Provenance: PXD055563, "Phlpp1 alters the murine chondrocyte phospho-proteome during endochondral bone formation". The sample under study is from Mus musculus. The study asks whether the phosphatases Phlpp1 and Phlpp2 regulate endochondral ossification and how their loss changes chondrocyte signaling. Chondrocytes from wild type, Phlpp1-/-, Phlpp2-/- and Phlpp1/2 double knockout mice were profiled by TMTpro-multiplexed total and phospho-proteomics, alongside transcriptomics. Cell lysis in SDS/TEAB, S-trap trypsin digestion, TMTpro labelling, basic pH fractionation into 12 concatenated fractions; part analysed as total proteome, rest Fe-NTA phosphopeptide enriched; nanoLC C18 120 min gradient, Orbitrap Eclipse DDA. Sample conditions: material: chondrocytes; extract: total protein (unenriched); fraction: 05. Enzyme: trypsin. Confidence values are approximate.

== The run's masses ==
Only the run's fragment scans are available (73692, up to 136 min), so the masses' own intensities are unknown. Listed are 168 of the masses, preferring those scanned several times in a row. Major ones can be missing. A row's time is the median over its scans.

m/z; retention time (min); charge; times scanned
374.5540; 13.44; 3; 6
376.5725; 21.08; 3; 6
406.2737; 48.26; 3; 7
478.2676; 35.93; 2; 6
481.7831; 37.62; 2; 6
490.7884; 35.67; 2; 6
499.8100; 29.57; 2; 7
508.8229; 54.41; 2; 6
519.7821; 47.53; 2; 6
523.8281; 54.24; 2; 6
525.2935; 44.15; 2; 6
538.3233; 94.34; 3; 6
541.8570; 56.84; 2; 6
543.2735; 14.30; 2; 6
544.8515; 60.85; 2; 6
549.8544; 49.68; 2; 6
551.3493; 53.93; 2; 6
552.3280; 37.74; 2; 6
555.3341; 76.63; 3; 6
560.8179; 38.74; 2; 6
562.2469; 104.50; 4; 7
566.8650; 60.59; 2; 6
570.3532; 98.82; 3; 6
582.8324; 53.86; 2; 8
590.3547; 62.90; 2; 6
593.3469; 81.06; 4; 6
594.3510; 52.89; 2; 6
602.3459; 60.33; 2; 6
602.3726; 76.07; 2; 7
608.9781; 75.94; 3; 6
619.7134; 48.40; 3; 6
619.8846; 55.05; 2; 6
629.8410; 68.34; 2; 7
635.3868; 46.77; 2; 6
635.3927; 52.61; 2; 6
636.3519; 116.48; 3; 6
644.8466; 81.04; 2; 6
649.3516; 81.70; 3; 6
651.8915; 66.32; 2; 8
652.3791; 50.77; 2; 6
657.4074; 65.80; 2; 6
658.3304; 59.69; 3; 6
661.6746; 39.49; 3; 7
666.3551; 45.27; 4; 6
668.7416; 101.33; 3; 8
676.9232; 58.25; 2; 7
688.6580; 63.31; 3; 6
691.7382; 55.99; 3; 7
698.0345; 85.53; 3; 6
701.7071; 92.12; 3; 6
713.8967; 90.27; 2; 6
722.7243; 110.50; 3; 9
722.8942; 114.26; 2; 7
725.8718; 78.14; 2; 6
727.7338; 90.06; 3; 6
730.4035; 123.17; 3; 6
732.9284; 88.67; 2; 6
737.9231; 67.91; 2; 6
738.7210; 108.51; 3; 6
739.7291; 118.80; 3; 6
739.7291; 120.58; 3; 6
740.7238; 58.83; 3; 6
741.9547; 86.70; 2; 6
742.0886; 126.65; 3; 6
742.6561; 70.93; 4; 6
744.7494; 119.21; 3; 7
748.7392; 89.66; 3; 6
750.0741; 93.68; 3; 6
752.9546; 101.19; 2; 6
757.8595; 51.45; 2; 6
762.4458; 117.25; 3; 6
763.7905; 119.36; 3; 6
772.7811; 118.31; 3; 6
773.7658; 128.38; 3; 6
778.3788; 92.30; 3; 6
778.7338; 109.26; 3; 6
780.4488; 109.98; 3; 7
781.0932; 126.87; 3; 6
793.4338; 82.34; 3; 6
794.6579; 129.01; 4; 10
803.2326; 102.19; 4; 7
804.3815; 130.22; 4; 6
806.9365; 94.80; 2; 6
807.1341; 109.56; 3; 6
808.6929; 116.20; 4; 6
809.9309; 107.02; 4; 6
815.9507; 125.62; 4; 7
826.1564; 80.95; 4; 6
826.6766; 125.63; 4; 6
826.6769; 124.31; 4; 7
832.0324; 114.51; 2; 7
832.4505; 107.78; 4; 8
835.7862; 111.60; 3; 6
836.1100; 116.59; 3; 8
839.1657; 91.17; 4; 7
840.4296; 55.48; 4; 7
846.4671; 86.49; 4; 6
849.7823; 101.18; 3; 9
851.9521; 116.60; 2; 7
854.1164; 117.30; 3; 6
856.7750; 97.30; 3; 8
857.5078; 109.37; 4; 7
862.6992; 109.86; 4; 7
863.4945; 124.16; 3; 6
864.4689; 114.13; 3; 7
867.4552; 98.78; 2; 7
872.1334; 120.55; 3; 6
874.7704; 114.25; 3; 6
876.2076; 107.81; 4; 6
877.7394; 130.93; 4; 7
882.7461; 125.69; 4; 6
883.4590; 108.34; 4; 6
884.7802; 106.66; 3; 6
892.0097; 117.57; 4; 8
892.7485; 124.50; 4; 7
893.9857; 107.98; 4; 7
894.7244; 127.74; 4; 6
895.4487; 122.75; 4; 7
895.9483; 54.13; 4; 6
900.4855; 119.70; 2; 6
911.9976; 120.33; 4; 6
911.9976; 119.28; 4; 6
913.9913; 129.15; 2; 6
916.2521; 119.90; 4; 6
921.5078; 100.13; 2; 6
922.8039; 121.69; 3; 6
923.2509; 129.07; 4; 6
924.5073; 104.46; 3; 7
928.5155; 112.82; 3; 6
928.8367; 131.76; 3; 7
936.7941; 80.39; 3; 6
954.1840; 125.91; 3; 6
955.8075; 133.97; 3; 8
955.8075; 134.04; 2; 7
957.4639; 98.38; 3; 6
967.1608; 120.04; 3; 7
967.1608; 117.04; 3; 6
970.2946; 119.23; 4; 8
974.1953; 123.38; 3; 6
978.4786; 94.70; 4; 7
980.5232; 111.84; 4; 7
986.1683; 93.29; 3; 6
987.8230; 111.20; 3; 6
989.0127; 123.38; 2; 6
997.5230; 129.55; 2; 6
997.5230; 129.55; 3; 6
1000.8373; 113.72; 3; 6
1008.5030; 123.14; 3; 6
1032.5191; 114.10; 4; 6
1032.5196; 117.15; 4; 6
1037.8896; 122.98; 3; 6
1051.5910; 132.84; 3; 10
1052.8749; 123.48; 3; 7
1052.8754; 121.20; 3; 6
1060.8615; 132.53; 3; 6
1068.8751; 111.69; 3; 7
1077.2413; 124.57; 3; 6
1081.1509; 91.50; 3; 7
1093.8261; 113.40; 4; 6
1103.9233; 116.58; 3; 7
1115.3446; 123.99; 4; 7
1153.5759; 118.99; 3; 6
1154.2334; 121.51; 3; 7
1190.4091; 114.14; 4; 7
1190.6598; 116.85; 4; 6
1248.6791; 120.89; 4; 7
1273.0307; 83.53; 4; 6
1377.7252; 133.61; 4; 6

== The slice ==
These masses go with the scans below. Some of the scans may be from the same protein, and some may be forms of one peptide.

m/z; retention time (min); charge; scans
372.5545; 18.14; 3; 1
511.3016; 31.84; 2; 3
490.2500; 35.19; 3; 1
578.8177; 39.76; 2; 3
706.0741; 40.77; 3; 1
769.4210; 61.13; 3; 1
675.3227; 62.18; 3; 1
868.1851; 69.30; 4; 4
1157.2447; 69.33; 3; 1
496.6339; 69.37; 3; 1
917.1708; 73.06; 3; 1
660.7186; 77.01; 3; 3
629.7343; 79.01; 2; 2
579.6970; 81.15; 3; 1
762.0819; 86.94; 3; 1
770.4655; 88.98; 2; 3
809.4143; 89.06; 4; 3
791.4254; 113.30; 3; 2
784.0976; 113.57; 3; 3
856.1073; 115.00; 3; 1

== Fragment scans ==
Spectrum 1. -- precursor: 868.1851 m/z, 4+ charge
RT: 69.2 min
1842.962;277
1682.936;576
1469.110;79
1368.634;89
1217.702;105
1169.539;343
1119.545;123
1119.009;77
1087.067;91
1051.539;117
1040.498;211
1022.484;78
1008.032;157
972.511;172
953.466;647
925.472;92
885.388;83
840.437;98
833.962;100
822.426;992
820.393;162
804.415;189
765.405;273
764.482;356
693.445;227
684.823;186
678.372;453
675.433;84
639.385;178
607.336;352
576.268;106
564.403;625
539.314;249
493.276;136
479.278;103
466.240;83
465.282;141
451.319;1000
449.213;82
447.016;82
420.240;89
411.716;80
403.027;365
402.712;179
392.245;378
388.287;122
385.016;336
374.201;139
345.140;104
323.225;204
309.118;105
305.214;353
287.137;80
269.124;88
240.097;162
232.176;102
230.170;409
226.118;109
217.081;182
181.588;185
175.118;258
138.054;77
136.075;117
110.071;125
Candidate: [TMTpro]-SSQASGMSEQASATC[Carbamidomethyl]PPRDPEQVAELK[TMTpro]
Probability: 99%
From: General vesicular transport factor p115 (Uso1, Q9Z1Z0)
Marked peaks: 217.081 (internal SE) | 269.124 (internal SQA-H2O) | 287.137 (internal SQA) | 305.214 (cleaved tag) | 345.140 (internal SEQ) | 392.245 (b1) | 451.319 (y1) | 466.240 (internal PPRD) | 479.278 (b2) | 564.403 (y2) | 607.336 (b3) | 675.433 (y3-H2O) | 678.372 (b4) | 693.445 (y3) | 764.482 (y4) | 765.405 (b5) | 804.415 (b6-H2O) | 822.426 (b6) | 925.472 (a7) | 953.466 (b7) | 972.511 (y14^2) | 1008.032 (y15^2) | 1022.484 (b8-H2O) | 1040.498 (b8) | 1051.539 (y16^2) | 1087.067 (y17^2) | 1169.539 (b9) | 1217.702 (y8) | 1368.634 (b11) | 1682.936 (y12) | 1842.962 (y13)

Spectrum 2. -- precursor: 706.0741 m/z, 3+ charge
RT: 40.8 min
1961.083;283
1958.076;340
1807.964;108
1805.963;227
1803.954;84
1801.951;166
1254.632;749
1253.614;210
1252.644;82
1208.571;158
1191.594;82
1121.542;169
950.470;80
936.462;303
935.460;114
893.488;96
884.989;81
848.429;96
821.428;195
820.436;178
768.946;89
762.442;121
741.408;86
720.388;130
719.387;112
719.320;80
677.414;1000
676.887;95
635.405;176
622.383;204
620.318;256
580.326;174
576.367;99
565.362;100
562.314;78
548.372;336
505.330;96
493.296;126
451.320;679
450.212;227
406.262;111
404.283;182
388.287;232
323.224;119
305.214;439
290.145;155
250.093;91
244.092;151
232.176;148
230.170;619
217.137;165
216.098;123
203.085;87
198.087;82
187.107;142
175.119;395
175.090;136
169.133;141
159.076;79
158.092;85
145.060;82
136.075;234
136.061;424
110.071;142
Candidate: [TMTpro]-TSSPNK[TMTpro]EESPK[TMTpro]
Probability: 99%
From: Poly(A) polymerase alpha (Papola, Q61183)
Marked peaks: 305.214 (cleaved tag) | 406.262 (b1) | 451.320 (y1) | 493.296 (b2) | 548.372 (y2) | 562.314 (b3-H2O) | 580.326 (b3) | 635.405 (y3) | 676.887 (b7^2) | 741.408 (b8^2) | 768.946 (y8^2) | 893.488 (y5)

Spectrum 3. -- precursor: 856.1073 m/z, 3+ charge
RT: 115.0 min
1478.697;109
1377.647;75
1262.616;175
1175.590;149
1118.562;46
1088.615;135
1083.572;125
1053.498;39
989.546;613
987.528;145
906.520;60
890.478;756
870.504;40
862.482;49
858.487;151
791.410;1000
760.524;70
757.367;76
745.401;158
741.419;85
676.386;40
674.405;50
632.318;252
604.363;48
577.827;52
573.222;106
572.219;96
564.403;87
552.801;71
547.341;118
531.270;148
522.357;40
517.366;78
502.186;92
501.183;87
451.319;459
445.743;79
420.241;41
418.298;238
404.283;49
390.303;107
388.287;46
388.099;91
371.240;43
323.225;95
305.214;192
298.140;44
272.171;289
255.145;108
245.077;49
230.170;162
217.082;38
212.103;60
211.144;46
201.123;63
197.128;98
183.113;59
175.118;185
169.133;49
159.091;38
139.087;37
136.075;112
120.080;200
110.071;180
Candidate: [TMTpro]-IEEDVVVTDSGMELLTC[Carbamidomethyl]VPR
Probability: 99%
From: Xaa-Pro dipeptidase (Pepd, Q11136)
Marked peaks: 169.133 (internal VP-CO) | 175.118 (y1) | 183.113 (internal VT-H2O) | 197.128 (internal VP) | 201.123 (internal VT) | 217.082 (internal TD) | 245.077 (internal ED) | 255.145 (y2-NH3) | 272.171 (y2) | 305.214 (cleaved tag) | 371.240 (y3) | 390.303 (a1) | 418.298 (b1) | 531.270 (y4) | 547.341 (b2) | 632.318 (y5) | 676.386 (b3) | 745.401 (y6) | 791.410 (b4) | 858.487 (y7) | 862.482 (a5) | 890.478 (b5) | 987.528 (y8) | 989.546 (b6) | 1088.615 (b7) | 1118.562 (y9) | 1175.590 (y10) | 1262.616 (y11) | 1377.647 (y12) | 1478.697 (y13)

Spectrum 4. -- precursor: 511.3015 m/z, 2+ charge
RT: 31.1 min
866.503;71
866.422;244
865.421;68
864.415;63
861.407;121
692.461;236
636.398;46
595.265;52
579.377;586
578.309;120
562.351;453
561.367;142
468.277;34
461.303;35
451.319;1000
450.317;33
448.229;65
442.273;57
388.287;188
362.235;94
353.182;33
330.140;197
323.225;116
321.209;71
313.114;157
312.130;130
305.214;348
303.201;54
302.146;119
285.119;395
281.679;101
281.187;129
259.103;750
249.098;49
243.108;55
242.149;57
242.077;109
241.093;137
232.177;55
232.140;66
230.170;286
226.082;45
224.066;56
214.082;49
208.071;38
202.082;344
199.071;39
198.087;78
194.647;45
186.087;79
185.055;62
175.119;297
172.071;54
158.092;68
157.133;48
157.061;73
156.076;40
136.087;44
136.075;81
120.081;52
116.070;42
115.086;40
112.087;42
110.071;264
Candidate: SNGAIQK[TMTpro]
Probability: 98%
From: General vesicular transport factor p115 (Uso1, Q9Z1Z0)
Marked peaks: 172.071 (internal NG) | 185.055 (b2-NH3) | 202.082 (b2) | 241.093 (b3-H2O) | 242.077 (b3-NH3) | 242.149 (internal IQ) | 243.108 (internal NGA) | 259.103 (b3) | 302.146 (a4) | 305.214 (cleaved tag) | 312.130 (b4-H2O) | 313.114 (b4-NH3) | 330.140 (b4) | 451.319 (y1) | 561.367 (y2-H2O) | 562.351 (y2-NH3) | 579.377 (y2) | 692.461 (y3)

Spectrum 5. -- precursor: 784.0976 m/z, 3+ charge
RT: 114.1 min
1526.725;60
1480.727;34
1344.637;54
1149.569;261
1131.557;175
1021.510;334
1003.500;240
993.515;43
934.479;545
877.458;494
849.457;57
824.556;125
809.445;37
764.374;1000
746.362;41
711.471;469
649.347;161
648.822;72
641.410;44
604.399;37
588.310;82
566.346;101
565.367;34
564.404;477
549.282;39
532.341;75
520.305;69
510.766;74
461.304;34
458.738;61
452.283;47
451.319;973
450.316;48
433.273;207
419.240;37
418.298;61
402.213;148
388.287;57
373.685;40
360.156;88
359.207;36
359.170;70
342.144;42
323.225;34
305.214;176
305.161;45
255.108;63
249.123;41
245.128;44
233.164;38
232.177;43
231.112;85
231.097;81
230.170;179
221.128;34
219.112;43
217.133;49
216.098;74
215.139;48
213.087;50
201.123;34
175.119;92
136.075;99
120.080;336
Candidate: [TMTpro]-QSEDLGSQFTEIFIK[TMTpro]
Probability: 99%
From: General vesicular transport factor p115 (Uso1, Q9Z1Z0)
Marked peaks: 120.080 (immonium F) | 213.087 (internal TE-H2O) | 216.098 (internal SQ) | 221.128 (internal FT-CO) | 231.097 (internal TE) | 231.112 (internal FT-H2O) | 249.123 (internal FT) | 305.214 (cleaved tag) | 433.273 (b1) | 451.319 (y1) | 520.305 (b2) | 564.404 (y2) | 649.347 (b3) | 711.471 (y3) | 746.362 (b4-H2O) | 764.374 (b4) | 824.556 (y4) | 849.457 (a5) | 877.458 (b5) | 934.479 (b6) | 993.515 (a7) | 1003.500 (b7-H2O) | 1021.510 (b7) | 1131.557 (b8-H2O) | 1149.569 (b8) | 1526.725 (b11)

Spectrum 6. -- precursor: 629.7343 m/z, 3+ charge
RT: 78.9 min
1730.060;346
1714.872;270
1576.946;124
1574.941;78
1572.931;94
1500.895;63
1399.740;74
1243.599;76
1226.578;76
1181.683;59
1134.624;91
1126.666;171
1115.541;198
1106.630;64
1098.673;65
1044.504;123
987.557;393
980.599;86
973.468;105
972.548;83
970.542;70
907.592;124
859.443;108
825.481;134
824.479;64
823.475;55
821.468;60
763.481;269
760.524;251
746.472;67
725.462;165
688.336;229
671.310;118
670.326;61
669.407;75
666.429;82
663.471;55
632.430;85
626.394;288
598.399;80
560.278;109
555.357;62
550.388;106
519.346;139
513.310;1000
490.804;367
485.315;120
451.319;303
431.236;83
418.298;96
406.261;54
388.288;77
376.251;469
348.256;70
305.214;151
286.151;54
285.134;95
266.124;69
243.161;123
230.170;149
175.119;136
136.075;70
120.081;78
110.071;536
Candidate: [TMTpro]-K[TMTpro]QDFPLVK[TMTpro]
Probability: 99%
From: V-type proton ATPase subunit E 1 (Atp6v1e1, P50518)
Marked peaks: 120.081 (immonium F) | 305.214 (cleaved tag) | 451.319 (y1) | 490.804 (b3^2) | 550.388 (y2) | 663.471 (y3) | 669.407 (b6^2) | 760.524 (y4) | 907.592 (y5) | 980.599 (b3)
Probable co-eluting peptide: [TMTpro]-AHIVFDFHQAADGIQEQQR (4+), giving 175.119 (y1) | 431.236 (y3) | 513.310 (b2) | 560.278 (y4) | 626.394 (b3) | 688.336 (y5) | 725.462 (b4) | 973.468 (y8) | 987.557 (b6) | 1044.504 (y9) | 1115.541 (y10) | 1134.624 (b7) | 1243.599 (y11) | 1399.740 (b9)

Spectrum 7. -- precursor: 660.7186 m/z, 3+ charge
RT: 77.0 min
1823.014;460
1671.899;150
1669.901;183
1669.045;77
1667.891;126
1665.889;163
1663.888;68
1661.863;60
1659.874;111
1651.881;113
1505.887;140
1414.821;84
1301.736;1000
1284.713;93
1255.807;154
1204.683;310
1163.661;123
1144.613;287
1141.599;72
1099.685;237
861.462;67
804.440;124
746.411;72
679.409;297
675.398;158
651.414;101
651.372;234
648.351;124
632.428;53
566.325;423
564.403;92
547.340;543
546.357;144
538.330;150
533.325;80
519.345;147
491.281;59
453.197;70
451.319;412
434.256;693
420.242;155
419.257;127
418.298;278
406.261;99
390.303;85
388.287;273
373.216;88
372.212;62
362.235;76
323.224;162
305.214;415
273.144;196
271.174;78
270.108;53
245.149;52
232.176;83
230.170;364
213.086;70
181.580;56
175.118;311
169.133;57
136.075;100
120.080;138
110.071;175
Candidate: [TMTpro]-GGFLPPEEIK[TMTpro]ER
Probability: 99%
From: 5'-3' exoribonuclease 2 (Xrn2, Q9DBR1)
Marked peaks: 120.080 (immonium F) | 175.118 (y1) | 305.214 (cleaved tag) | 362.235 (b1) | 419.257 (b2) | 453.197 (internal PPEE) | 538.330 (a3) | 566.325 (b3) | 651.372 (y8^2) | 651.414 (a4) | 679.409 (b4) | 1204.683 (y7) | 1284.713 (y8-NH3) | 1301.736 (y8) | 1414.821 (y9)

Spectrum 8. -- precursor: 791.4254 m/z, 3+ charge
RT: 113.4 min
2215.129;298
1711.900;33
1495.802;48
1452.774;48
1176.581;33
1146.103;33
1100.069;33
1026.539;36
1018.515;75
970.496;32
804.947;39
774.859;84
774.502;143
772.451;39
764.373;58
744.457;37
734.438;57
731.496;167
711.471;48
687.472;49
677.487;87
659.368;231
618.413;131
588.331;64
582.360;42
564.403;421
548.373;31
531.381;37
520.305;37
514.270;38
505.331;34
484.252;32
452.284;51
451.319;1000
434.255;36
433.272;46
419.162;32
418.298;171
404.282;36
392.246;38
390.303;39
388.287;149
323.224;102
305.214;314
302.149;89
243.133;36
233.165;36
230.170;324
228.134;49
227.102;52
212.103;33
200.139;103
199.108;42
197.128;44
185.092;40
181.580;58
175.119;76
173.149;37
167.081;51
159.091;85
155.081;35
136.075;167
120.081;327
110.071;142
Relative to scan 5, the neutral mass is about 21.98 Da heavier. Shared peaks include scan 5's b1, b2, b4, y1, y2 and y3.
Candidate: [TMTpro]-QSEDLGSQFTEIFIK[TMTpro], carrying a sodium ion in place of a proton (+21.982 Da) at an undetermined site
Probability: 90%
From: General vesicular transport factor p115 (Uso1, Q9Z1Z0)
Marked peaks: 120.081 (immonium F) | 305.214 (cleaved tag) | 433.272 (b1) | 451.319 (y1) | 520.305 (b2) | 564.403 (y2) | 711.471 (y3) | 764.373 (b4) | 804.947 (y11^2) | 970.496 (y14^2) | 1495.802 (y10)

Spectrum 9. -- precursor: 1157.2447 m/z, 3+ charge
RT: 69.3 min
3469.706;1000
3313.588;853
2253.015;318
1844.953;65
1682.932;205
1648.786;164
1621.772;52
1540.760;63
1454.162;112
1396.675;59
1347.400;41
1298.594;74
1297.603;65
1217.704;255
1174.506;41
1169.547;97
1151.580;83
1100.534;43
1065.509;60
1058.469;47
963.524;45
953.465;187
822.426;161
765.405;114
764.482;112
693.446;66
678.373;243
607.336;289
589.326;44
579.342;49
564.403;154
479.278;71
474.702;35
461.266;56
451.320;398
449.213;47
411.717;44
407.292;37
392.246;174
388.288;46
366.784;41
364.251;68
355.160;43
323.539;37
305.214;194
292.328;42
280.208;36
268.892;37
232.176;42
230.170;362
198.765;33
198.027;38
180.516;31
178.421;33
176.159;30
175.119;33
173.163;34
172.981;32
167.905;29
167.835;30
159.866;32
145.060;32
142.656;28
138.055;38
The same neutral mass as scan 1, in a different charge state and at about the same time. Shared peaks include that scan's b7, b9, y1, y2, y3, y4, y8 and y12.
Candidate: [TMTpro]-SSQASGMSEQASATC[Carbamidomethyl]PPRDPEQVAELK[TMTpro]
Probability: 99%
From: General vesicular transport factor p115 (Uso1, Q9Z1Z0)
Marked peaks: 145.060 (internal SG) | 305.214 (cleaved tag) | 355.160 (internal PEQ) | 364.251 (a1) | 392.246 (b1) | 451.320 (y1) | 461.266 (b2-H2O) | 479.278 (b2) | 564.403 (y2) | 579.342 (a3) | 589.326 (b3-H2O) | 607.336 (b3) | 678.373 (b4) | 693.446 (y3) | 764.482 (y4) | 765.405 (b5) | 822.426 (b6) | 953.465 (b7) | 1169.547 (b9) | 1217.704 (y8) | 1297.603 (b10) | 1396.675 (y23^2) | 1682.932 (y12) | 2253.015 (b19) | 3469.706 (prec)

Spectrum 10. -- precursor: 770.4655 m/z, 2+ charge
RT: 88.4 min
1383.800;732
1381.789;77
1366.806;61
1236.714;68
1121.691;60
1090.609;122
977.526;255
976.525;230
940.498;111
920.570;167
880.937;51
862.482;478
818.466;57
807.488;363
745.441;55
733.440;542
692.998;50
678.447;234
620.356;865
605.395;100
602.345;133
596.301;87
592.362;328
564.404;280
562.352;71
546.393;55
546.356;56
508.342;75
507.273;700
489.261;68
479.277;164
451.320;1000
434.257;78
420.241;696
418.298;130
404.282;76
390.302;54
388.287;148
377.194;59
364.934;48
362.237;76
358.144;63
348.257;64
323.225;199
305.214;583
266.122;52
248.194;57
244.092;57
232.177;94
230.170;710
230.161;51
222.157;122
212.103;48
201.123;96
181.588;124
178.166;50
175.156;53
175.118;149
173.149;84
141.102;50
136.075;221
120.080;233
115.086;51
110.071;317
Candidate: [TMTpro]-DSLIENLK[TMTpro]
Probability: 99%
From: General vesicular transport factor p115 (Uso1, Q9Z1Z0)
Marked peaks: 201.123 (internal SL) | 244.092 (internal EN) | 305.214 (cleaved tag) | 420.241 (b1) | 451.320 (y1) | 479.277 (a2) | 489.261 (b2-H2O) | 507.273 (b2) | 546.393 (y2-H2O) | 564.404 (y2) | 592.362 (a3) | 602.345 (b3-H2O) | 620.356 (b3) | 678.447 (y3) | 733.440 (b4) | 807.488 (y4) | 862.482 (b5) | 920.570 (y5) | 976.525 (b6) | 977.526 (b6 iso1)

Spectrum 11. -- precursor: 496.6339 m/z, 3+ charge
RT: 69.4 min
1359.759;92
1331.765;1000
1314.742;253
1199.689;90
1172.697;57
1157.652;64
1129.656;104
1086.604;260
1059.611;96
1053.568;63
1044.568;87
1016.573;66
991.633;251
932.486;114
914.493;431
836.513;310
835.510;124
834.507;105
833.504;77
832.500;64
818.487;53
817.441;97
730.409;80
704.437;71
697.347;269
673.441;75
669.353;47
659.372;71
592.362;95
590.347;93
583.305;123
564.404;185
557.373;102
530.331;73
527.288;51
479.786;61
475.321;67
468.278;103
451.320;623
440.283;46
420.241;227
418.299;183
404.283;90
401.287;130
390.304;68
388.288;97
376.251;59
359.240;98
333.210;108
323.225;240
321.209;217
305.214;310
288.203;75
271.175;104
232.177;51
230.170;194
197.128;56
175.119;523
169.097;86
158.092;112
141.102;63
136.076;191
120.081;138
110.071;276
Candidate: [TMTpro]-LRPSAEELLR
Probability: 99%
From: Mitogen-activated protein kinase kinase kinase 2 (Map3k2, Q61083)
Marked peaks: 158.092 (y1-NH3) | 175.119 (y1) | 271.175 (y2-NH3) | 288.203 (y2) | 305.214 (cleaved tag) | 390.304 (a1) | 401.287 (y3) | 418.299 (b1) | 479.786 (b6^2) | 527.288 (y9-NH3^2) | 530.331 (y4) | 557.373 (b2-NH3) | 659.372 (y5) | 730.409 (y6) | 817.441 (y7) | 914.493 (y8) | 1053.568 (y9-NH3)

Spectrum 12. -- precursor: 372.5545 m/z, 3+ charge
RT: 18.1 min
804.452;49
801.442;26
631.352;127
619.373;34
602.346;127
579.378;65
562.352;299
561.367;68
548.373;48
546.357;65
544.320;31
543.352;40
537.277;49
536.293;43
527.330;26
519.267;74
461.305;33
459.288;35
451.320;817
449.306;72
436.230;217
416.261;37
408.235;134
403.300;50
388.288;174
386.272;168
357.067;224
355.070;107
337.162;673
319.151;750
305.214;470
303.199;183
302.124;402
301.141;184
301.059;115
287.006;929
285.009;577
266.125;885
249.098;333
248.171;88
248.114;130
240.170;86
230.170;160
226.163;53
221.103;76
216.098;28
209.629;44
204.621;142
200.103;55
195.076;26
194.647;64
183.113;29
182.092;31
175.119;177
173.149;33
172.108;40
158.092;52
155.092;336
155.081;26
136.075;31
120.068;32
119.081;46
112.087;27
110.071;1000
Candidate: HQAVTQK[TMTpro]
Probability: 98%
From: Transcription elongation factor SPT5 (Supt5h, O55201)
Marked peaks: 110.071 (immonium H) | 172.108 (internal QA-CO) | 200.103 (internal QA) | 226.163 (y1^2) | 248.114 (b2-H2O) | 249.098 (b2-NH3) | 266.125 (b2) | 305.214 (cleaved tag) | 319.151 (b3-H2O) | 337.162 (b3) | 408.235 (a4) | 436.230 (b4) | 451.320 (y1) | 519.267 (b5-H2O) | 537.277 (b5) | 561.367 (y2-H2O) | 562.352 (y2-NH3) | 579.378 (y2)

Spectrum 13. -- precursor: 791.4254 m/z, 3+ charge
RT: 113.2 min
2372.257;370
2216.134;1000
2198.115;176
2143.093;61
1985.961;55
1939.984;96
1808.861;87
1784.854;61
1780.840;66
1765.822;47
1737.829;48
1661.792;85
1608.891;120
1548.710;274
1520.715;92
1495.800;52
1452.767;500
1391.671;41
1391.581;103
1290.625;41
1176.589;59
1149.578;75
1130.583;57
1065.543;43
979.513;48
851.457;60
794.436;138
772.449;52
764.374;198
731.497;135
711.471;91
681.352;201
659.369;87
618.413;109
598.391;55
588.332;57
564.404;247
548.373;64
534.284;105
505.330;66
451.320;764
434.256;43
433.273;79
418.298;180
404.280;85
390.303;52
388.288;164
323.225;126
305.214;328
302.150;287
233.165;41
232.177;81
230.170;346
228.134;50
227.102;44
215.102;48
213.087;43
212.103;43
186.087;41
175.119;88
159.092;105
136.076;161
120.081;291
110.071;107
The same precursor as scan 8 and at about the same time. Shared peaks include that scan's b1, b4, y1, y2, y3 and y10.
Candidate: [TMTpro]-QSEDLGSQFTEIFIK[TMTpro] plus a sodium ion in place of a proton (+21.982 Da), site not determined
Probability: 90%
From: General vesicular transport factor p115 (Uso1, Q9Z1Z0)
Marked peaks: 120.081 (immonium F) | 305.214 (cleaved tag) | 433.273 (b1) | 451.320 (y1) | 564.404 (y2) | 711.471 (y3) | 764.374 (b4) | 1149.578 (b8) | 1495.800 (y10) | 1520.715 (a11) | 1548.710 (b11) | 1608.891 (y11) | 1661.792 (b12) | 1808.861 (b13) | 1939.984 (y14) | 2372.257 (prec)

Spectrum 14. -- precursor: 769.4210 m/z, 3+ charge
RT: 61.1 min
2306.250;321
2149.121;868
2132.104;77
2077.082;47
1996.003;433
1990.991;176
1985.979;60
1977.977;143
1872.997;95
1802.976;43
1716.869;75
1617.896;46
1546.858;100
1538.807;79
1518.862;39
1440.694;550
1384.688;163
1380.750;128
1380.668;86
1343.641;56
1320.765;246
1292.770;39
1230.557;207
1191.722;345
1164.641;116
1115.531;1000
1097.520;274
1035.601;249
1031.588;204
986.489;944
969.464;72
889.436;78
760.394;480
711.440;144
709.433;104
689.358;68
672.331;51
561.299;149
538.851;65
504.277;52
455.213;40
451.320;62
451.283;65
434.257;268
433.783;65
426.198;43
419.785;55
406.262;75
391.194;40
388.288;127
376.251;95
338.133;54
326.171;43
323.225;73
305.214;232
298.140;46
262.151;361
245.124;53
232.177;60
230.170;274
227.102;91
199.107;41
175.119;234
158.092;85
Candidate: [TMTpro]-EK[TMTpro]PLDEPEAQGLESR
Probability: 99%
From: Death-inducer obliterator 1 (Dido1, Q8C9B9)
Marked peaks: 158.092 (y1-NH3) | 175.119 (y1) | 199.107 (internal EP-CO) | 227.102 (internal EP) | 245.124 (y2-NH3) | 262.151 (y2) | 298.140 (internal PEA) | 305.214 (cleaved tag) | 326.171 (internal PLD) | 391.194 (y3) | 406.262 (a1) | 426.198 (internal PEAQ) | 433.783 (b2^2) | 434.257 (b1) | 455.213 (internal PLDE) | 504.277 (y4) | 538.851 (b4^2) | 561.299 (y5) | 672.331 (y12^2) | 689.358 (y6) | 760.394 (y7) | 889.436 (y8) | 969.464 (y9-NH3) | 986.489 (y9) | 1097.520 (y10-H2O) | 1115.531 (y10) | 1191.722 (b5) | 1230.557 (y11) | 1292.770 (a6) | 1320.765 (b6) | 1343.641 (y12) | 1440.694 (y13) | 1518.862 (a8) | 1546.858 (b8) | 1617.896 (b9) | 1802.976 (b11) | 1872.997 (y14) | 2306.250 (prec)

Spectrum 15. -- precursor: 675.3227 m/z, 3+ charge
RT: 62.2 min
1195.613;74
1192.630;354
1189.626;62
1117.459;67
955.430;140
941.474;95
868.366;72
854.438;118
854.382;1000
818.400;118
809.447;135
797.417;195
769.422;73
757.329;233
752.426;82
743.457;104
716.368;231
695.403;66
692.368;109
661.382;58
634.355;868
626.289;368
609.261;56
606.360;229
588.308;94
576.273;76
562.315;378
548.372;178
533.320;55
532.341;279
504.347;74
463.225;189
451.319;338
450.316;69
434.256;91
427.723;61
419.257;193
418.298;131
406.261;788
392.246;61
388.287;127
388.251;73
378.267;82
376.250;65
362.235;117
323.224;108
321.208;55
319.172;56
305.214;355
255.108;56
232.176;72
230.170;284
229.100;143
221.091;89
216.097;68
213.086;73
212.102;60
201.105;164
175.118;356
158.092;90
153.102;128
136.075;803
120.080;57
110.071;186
Candidate: [TMTpro]-TPMYGSQTPMYGSGSR
Probability: 99%
From: Transcription elongation factor SPT5 (Supt5h, O55201)
Marked peaks: 136.075 (immonium Y) | 158.092 (y1-NH3) | 175.118 (y1) | 201.105 (internal PM-CO) | 216.097 (internal SQ) | 221.091 (internal YG) | 229.100 (internal PM) | 305.214 (cleaved tag) | 319.172 (y3) | 378.267 (a1) | 406.261 (b1) | 463.225 (y5) | 606.360 (a3) | 609.261 (y6-NH3) | 626.289 (y6) | 634.355 (b3) | 757.329 (y7) | 769.422 (a4) | 797.417 (b4) | 854.382 (y8) | 854.438 (b5) | 941.474 (b6) | 955.430 (y9)

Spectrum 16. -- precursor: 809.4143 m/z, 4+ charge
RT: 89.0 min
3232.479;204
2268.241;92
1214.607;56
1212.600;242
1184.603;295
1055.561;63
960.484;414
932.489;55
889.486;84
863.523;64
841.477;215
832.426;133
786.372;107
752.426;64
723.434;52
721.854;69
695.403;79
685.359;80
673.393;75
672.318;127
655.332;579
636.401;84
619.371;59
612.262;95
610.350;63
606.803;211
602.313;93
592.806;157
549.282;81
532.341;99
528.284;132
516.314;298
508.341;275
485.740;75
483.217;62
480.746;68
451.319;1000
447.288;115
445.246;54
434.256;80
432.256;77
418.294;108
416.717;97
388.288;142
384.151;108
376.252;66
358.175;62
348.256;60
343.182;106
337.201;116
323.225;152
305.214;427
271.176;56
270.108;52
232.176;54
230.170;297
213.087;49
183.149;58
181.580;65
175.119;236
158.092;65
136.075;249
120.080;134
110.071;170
Candidate: [TMTpro]-EHNFQPGDNVEVC[Carbamidomethyl]EGELINLQGK[TMTpro]
Probability: 99%
From: Transcription elongation factor SPT5 (Supt5h, O55201)
Marked peaks: 110.071 (immonium H) | 120.080 (immonium F) | 270.108 (internal PGD) | 305.214 (cleaved tag) | 343.182 (b3^2) | 384.151 (internal PGDN) | 416.717 (b4^2) | 434.256 (b1) | 451.319 (y1) | 480.746 (b5^2) | 483.217 (internal PGDNV) | 508.341 (y2) | 612.262 (internal PGDNVE) | 619.371 (y3-NH3) | 636.401 (y3) | 672.318 (b9^2) | 685.359 (b3) | 721.854 (b10^2) | 786.372 (b11^2) | 832.426 (b4) | 863.523 (y5) | 932.489 (a5) | 960.484 (b5)

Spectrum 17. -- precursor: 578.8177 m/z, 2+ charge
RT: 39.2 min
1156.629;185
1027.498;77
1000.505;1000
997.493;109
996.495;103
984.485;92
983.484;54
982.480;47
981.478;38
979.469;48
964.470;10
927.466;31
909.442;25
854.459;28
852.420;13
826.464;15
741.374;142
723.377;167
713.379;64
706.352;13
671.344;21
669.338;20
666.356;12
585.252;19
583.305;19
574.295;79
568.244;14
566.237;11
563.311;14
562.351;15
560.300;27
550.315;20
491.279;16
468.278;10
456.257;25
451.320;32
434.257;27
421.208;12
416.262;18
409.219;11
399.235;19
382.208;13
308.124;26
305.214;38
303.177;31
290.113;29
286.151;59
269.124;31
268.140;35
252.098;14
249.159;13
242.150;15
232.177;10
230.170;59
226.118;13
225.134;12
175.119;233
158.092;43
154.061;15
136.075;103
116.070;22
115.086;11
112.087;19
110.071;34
Candidate: [TMTpro]-EGSYIQR
Probability: 99%
From: General vesicular transport factor p115 (Uso1, Q9Z1Z0)
Marked peaks: 112.087 (immonium R-NH3) | 136.075 (immonium Y) | 158.092 (y1-NH3) | 175.119 (y1) | 286.151 (y2-NH3) | 290.113 (internal GSY-H2O) | 303.177 (y2) | 305.214 (cleaved tag) | 308.124 (internal GSY) | 399.235 (y3-NH3) | 416.262 (y3) | 421.208 (internal GSYI) | 434.257 (b1) | 491.279 (b2) | 550.315 (a3) | 560.300 (b3-H2O) | 666.356 (y5) | 706.352 (y6-NH3) | 713.379 (a4) | 723.377 (y6) | 741.374 (b4) | 826.464 (a5) | 854.459 (b5) | 1156.629 (prec)

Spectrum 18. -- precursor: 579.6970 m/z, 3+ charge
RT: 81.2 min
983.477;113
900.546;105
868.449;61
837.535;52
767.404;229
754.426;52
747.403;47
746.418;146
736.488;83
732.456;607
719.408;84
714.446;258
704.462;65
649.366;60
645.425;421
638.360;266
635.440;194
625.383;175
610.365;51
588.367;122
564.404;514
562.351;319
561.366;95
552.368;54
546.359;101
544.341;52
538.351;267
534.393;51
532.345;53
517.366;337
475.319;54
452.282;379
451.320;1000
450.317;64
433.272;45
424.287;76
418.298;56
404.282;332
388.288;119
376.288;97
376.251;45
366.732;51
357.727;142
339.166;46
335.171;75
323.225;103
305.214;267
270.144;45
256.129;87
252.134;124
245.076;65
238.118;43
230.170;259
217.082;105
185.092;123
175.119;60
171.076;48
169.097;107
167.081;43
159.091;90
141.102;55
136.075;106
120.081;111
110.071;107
Candidate: [TMTpro]-VLQSPATTALK[TMTpro]
Probability: 99%
From: Polyribonucleotide nucleotidyltransferase 1, mitochondrial (Pnpt1, Q8K1R3)
Marked peaks: 141.102 (internal PA-CO) | 167.081 (internal SP-H2O) | 169.097 (internal PA) | 185.092 (internal SP) | 238.118 (internal SPA-H2O) | 252.134 (internal PAT-H2O) | 256.129 (internal SPA) | 270.144 (internal PAT) | 305.214 (cleaved tag) | 376.288 (a1) | 404.282 (b1) | 451.320 (y1) | 517.366 (b2) | 564.404 (y2) | 635.440 (y3) | 645.425 (b3) | 704.462 (a4) | 714.446 (b4-H2O) | 732.456 (b4) | 736.488 (y4) | 837.535 (y5) | 900.546 (b6)

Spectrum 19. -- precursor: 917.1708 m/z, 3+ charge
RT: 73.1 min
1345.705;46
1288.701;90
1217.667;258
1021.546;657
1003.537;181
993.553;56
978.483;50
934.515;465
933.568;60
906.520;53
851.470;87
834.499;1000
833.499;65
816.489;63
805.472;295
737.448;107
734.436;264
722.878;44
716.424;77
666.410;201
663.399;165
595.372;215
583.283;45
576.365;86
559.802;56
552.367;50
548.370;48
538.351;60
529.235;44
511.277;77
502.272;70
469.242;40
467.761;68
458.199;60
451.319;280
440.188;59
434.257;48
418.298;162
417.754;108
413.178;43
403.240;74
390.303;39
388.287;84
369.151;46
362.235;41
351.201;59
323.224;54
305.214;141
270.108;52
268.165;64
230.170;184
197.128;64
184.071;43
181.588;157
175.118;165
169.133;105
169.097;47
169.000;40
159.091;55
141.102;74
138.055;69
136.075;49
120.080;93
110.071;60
Candidate: [TMTpro]-LSASAAESPVAGGSGGAAAVPAAGSK[TMTpro]
Probability: 99%
From: Inner nuclear membrane protein Man1 (Lemd3, Q9WU40)
Marked peaks: 141.102 (internal PA-CO) | 169.097 (internal PA) | 169.133 (internal PV-CO) | 197.128 (internal PV) | 268.165 (internal PVA) | 305.214 (cleaved tag) | 390.303 (a1) | 417.754 (y6^2) | 418.298 (b1) | 451.319 (y1) | 469.242 (internal PVAGGS) | 538.351 (y2) | 548.370 (a3) | 576.365 (b3) | 595.372 (y3) | 663.399 (b4) | 666.410 (y4) | 716.424 (b5-H2O) | 734.436 (b5) | 737.448 (y5) | 805.472 (b6) | 816.489 (y6-H2O) | 834.499 (y6) | 906.520 (a7) | 933.568 (y7) | 934.515 (b7) | 993.553 (a8) | 1003.537 (b8-H2O) | 1021.546 (b8) | 1217.667 (b10) | 1288.701 (b11)

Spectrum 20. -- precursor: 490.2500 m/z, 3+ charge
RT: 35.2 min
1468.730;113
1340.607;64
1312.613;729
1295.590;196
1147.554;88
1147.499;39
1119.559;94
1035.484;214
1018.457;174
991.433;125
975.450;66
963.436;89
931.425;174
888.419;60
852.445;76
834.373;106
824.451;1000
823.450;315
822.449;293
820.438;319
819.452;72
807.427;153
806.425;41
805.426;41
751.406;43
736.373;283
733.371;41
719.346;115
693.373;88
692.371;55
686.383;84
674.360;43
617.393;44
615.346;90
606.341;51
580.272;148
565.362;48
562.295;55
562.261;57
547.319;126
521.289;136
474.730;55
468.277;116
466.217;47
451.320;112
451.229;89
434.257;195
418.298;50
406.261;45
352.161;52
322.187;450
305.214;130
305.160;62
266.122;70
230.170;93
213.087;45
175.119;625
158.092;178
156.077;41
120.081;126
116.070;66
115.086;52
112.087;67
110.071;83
Candidate: [TMTpro]-ESPDREEFR
Probability: 99%
From: Poly(A) polymerase alpha (Papola, Q61183)
Marked peaks: 112.087 (immonium R-NH3) | 120.081 (immonium F) | 158.092 (y1-NH3) | 175.119 (y1) | 305.160 (y2-NH3) | 305.214 (cleaved tag) | 322.187 (y2) | 406.261 (a1) | 434.257 (b1) | 451.229 (y3) | 466.217 (y7-NH3^2) | 474.730 (y7^2) | 521.289 (b2) | 562.261 (y4-H2O) | 580.272 (y4) | 719.346 (y5-NH3) | 733.371 (b4) | 736.373 (y5) | 834.373 (y6-NH3) | 931.425 (y7-NH3) | 1018.457 (y8-NH3) | 1035.484 (y8) | 1119.559 (a7) | 1147.554 (b7) | 1468.730 (prec)

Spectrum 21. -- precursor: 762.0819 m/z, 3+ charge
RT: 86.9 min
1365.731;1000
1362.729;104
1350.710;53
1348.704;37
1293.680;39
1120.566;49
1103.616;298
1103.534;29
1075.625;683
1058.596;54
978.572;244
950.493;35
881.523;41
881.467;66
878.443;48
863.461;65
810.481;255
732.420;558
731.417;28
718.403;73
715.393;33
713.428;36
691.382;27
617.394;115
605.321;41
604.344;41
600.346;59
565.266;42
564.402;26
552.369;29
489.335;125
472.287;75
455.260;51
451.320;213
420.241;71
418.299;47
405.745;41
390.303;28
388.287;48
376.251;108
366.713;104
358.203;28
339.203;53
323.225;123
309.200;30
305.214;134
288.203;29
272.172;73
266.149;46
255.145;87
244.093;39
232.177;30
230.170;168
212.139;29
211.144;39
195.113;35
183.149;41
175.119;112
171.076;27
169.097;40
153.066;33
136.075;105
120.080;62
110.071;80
Candidate: [TMTpro]-ALQDMSSTAPPAPLQPSIR
Probability: 99%
From: Phosphatidylinositol 3,4,5-trisphosphate 5-phosphatase 2 (Inppl1, Q6P549)
Marked peaks: 169.097 (internal AP) | 175.119 (y1) | 183.149 (internal PL-CO) | 195.113 (internal PP) | 211.144 (internal PL) | 244.093 (internal QD) | 266.149 (internal APP) | 288.203 (y2) | 305.214 (cleaved tag) | 339.203 (internal PLQ) | 376.251 (b1) | 405.745 (y7^2) | 455.260 (y4-NH3) | 472.287 (y4) | 489.335 (b2) | 600.346 (y5) | 604.344 (internal PPAPLQ) | 617.394 (b3) | 713.428 (y6) | 715.393 (b4-NH3) | 732.420 (b4) | 810.481 (y7) | 863.461 (b5) | 881.523 (y8) | 950.493 (b6) | 978.572 (y9) | 1058.596 (y10-NH3) | 1075.625 (y10) | 1120.566 (b8-H2O)
Probable co-eluting peptide: [TMTpro]-DANLYISGLPR (2+), giving 272.172 (y2) | 605.321 (b3) | 718.403 (b4) | 881.467 (b5) | 1103.616 (y10)

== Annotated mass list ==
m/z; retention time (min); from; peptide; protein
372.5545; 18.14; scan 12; HQAVTQK[TMTpro]; Supt5h
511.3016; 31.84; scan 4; SNGAIQK[TMTpro]; Uso1
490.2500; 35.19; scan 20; [TMTpro]-ESPDREEFR; Papola
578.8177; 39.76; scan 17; [TMTpro]-EGSYIQR; Uso1
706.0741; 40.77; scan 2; [TMTpro]-TSSPNK[TMTpro]EESPK[TMTpro]; Papola
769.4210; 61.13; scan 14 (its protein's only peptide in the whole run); [TMTpro]-EK[TMTpro]PLDEPEAQGLESR; Dido1 (rests on one peptide)
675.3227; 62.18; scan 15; [TMTpro]-TPMYGSQTPMYGSGSR; Supt5h
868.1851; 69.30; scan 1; [TMTpro]-SSQASGMSEQASATC[Carbamidomethyl]PPRDPEQVAELK[TMTpro]; Uso1
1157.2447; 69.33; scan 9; [TMTpro]-SSQASGMSEQASATC[Carbamidomethyl]PPRDPEQVAELK[TMTpro]; Uso1
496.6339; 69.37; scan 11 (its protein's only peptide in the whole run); [TMTpro]-LRPSAEELLR; Map3k2 (rests on one peptide)
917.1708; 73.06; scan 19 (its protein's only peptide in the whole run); [TMTpro]-LSASAAESPVAGGSGGAAAVPAAGSK[TMTpro]; Lemd3 (rests on one peptide)
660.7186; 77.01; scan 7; [TMTpro]-GGFLPPEEIK[TMTpro]ER; Xrn2
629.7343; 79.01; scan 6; [TMTpro]-K[TMTpro]QDFPLVK[TMTpro]; Atp6v1e1
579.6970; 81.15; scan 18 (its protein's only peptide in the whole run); [TMTpro]-VLQSPATTALK[TMTpro]; Pnpt1 (rests on one peptide)
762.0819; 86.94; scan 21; [TMTpro]-ALQDMSSTAPPAPLQPSIR; Inppl1
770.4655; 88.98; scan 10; [TMTpro]-DSLIENLK[TMTpro]; Uso1
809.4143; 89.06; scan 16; [TMTpro]-EHNFQPGDNVEVC[Carbamidomethyl]EGELINLQGK[TMTpro]; Supt5h
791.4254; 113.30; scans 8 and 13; [TMTpro]-QSEDLGSQFTEIFIK[TMTpro] and a sodium ion in place of a proton (+21.982 Da), position not fixed by the fragments; Uso1
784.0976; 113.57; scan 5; [TMTpro]-QSEDLGSQFTEIFIK[TMTpro]; Uso1
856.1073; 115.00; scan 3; [TMTpro]-IEEDVVVTDSGMELLTC[Carbamidomethyl]VPR; Pepd

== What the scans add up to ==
- Scans 1, 4, 5, 8, 9, 10, 13 and 17: 5 peptides of General vesicular transport factor p115 (Uso1, Q9Z1Z0). These scans cover residues 105-119, 196-202, 252-258 and 757-791 of its 959 residues.
- Scans 2 and 20: 2 peptides of Poly(A) polymerase alpha (Papola, Q61183). These scans cover residues 426-434 and 646-656 of its 739 residues.
- Scans 12, 15 and 16: 3 peptides of Transcription elongation factor SPT5 (Supt5h, O55201). These scans cover residues 415-437, 570-576 and 762-777 of its 1082 residues.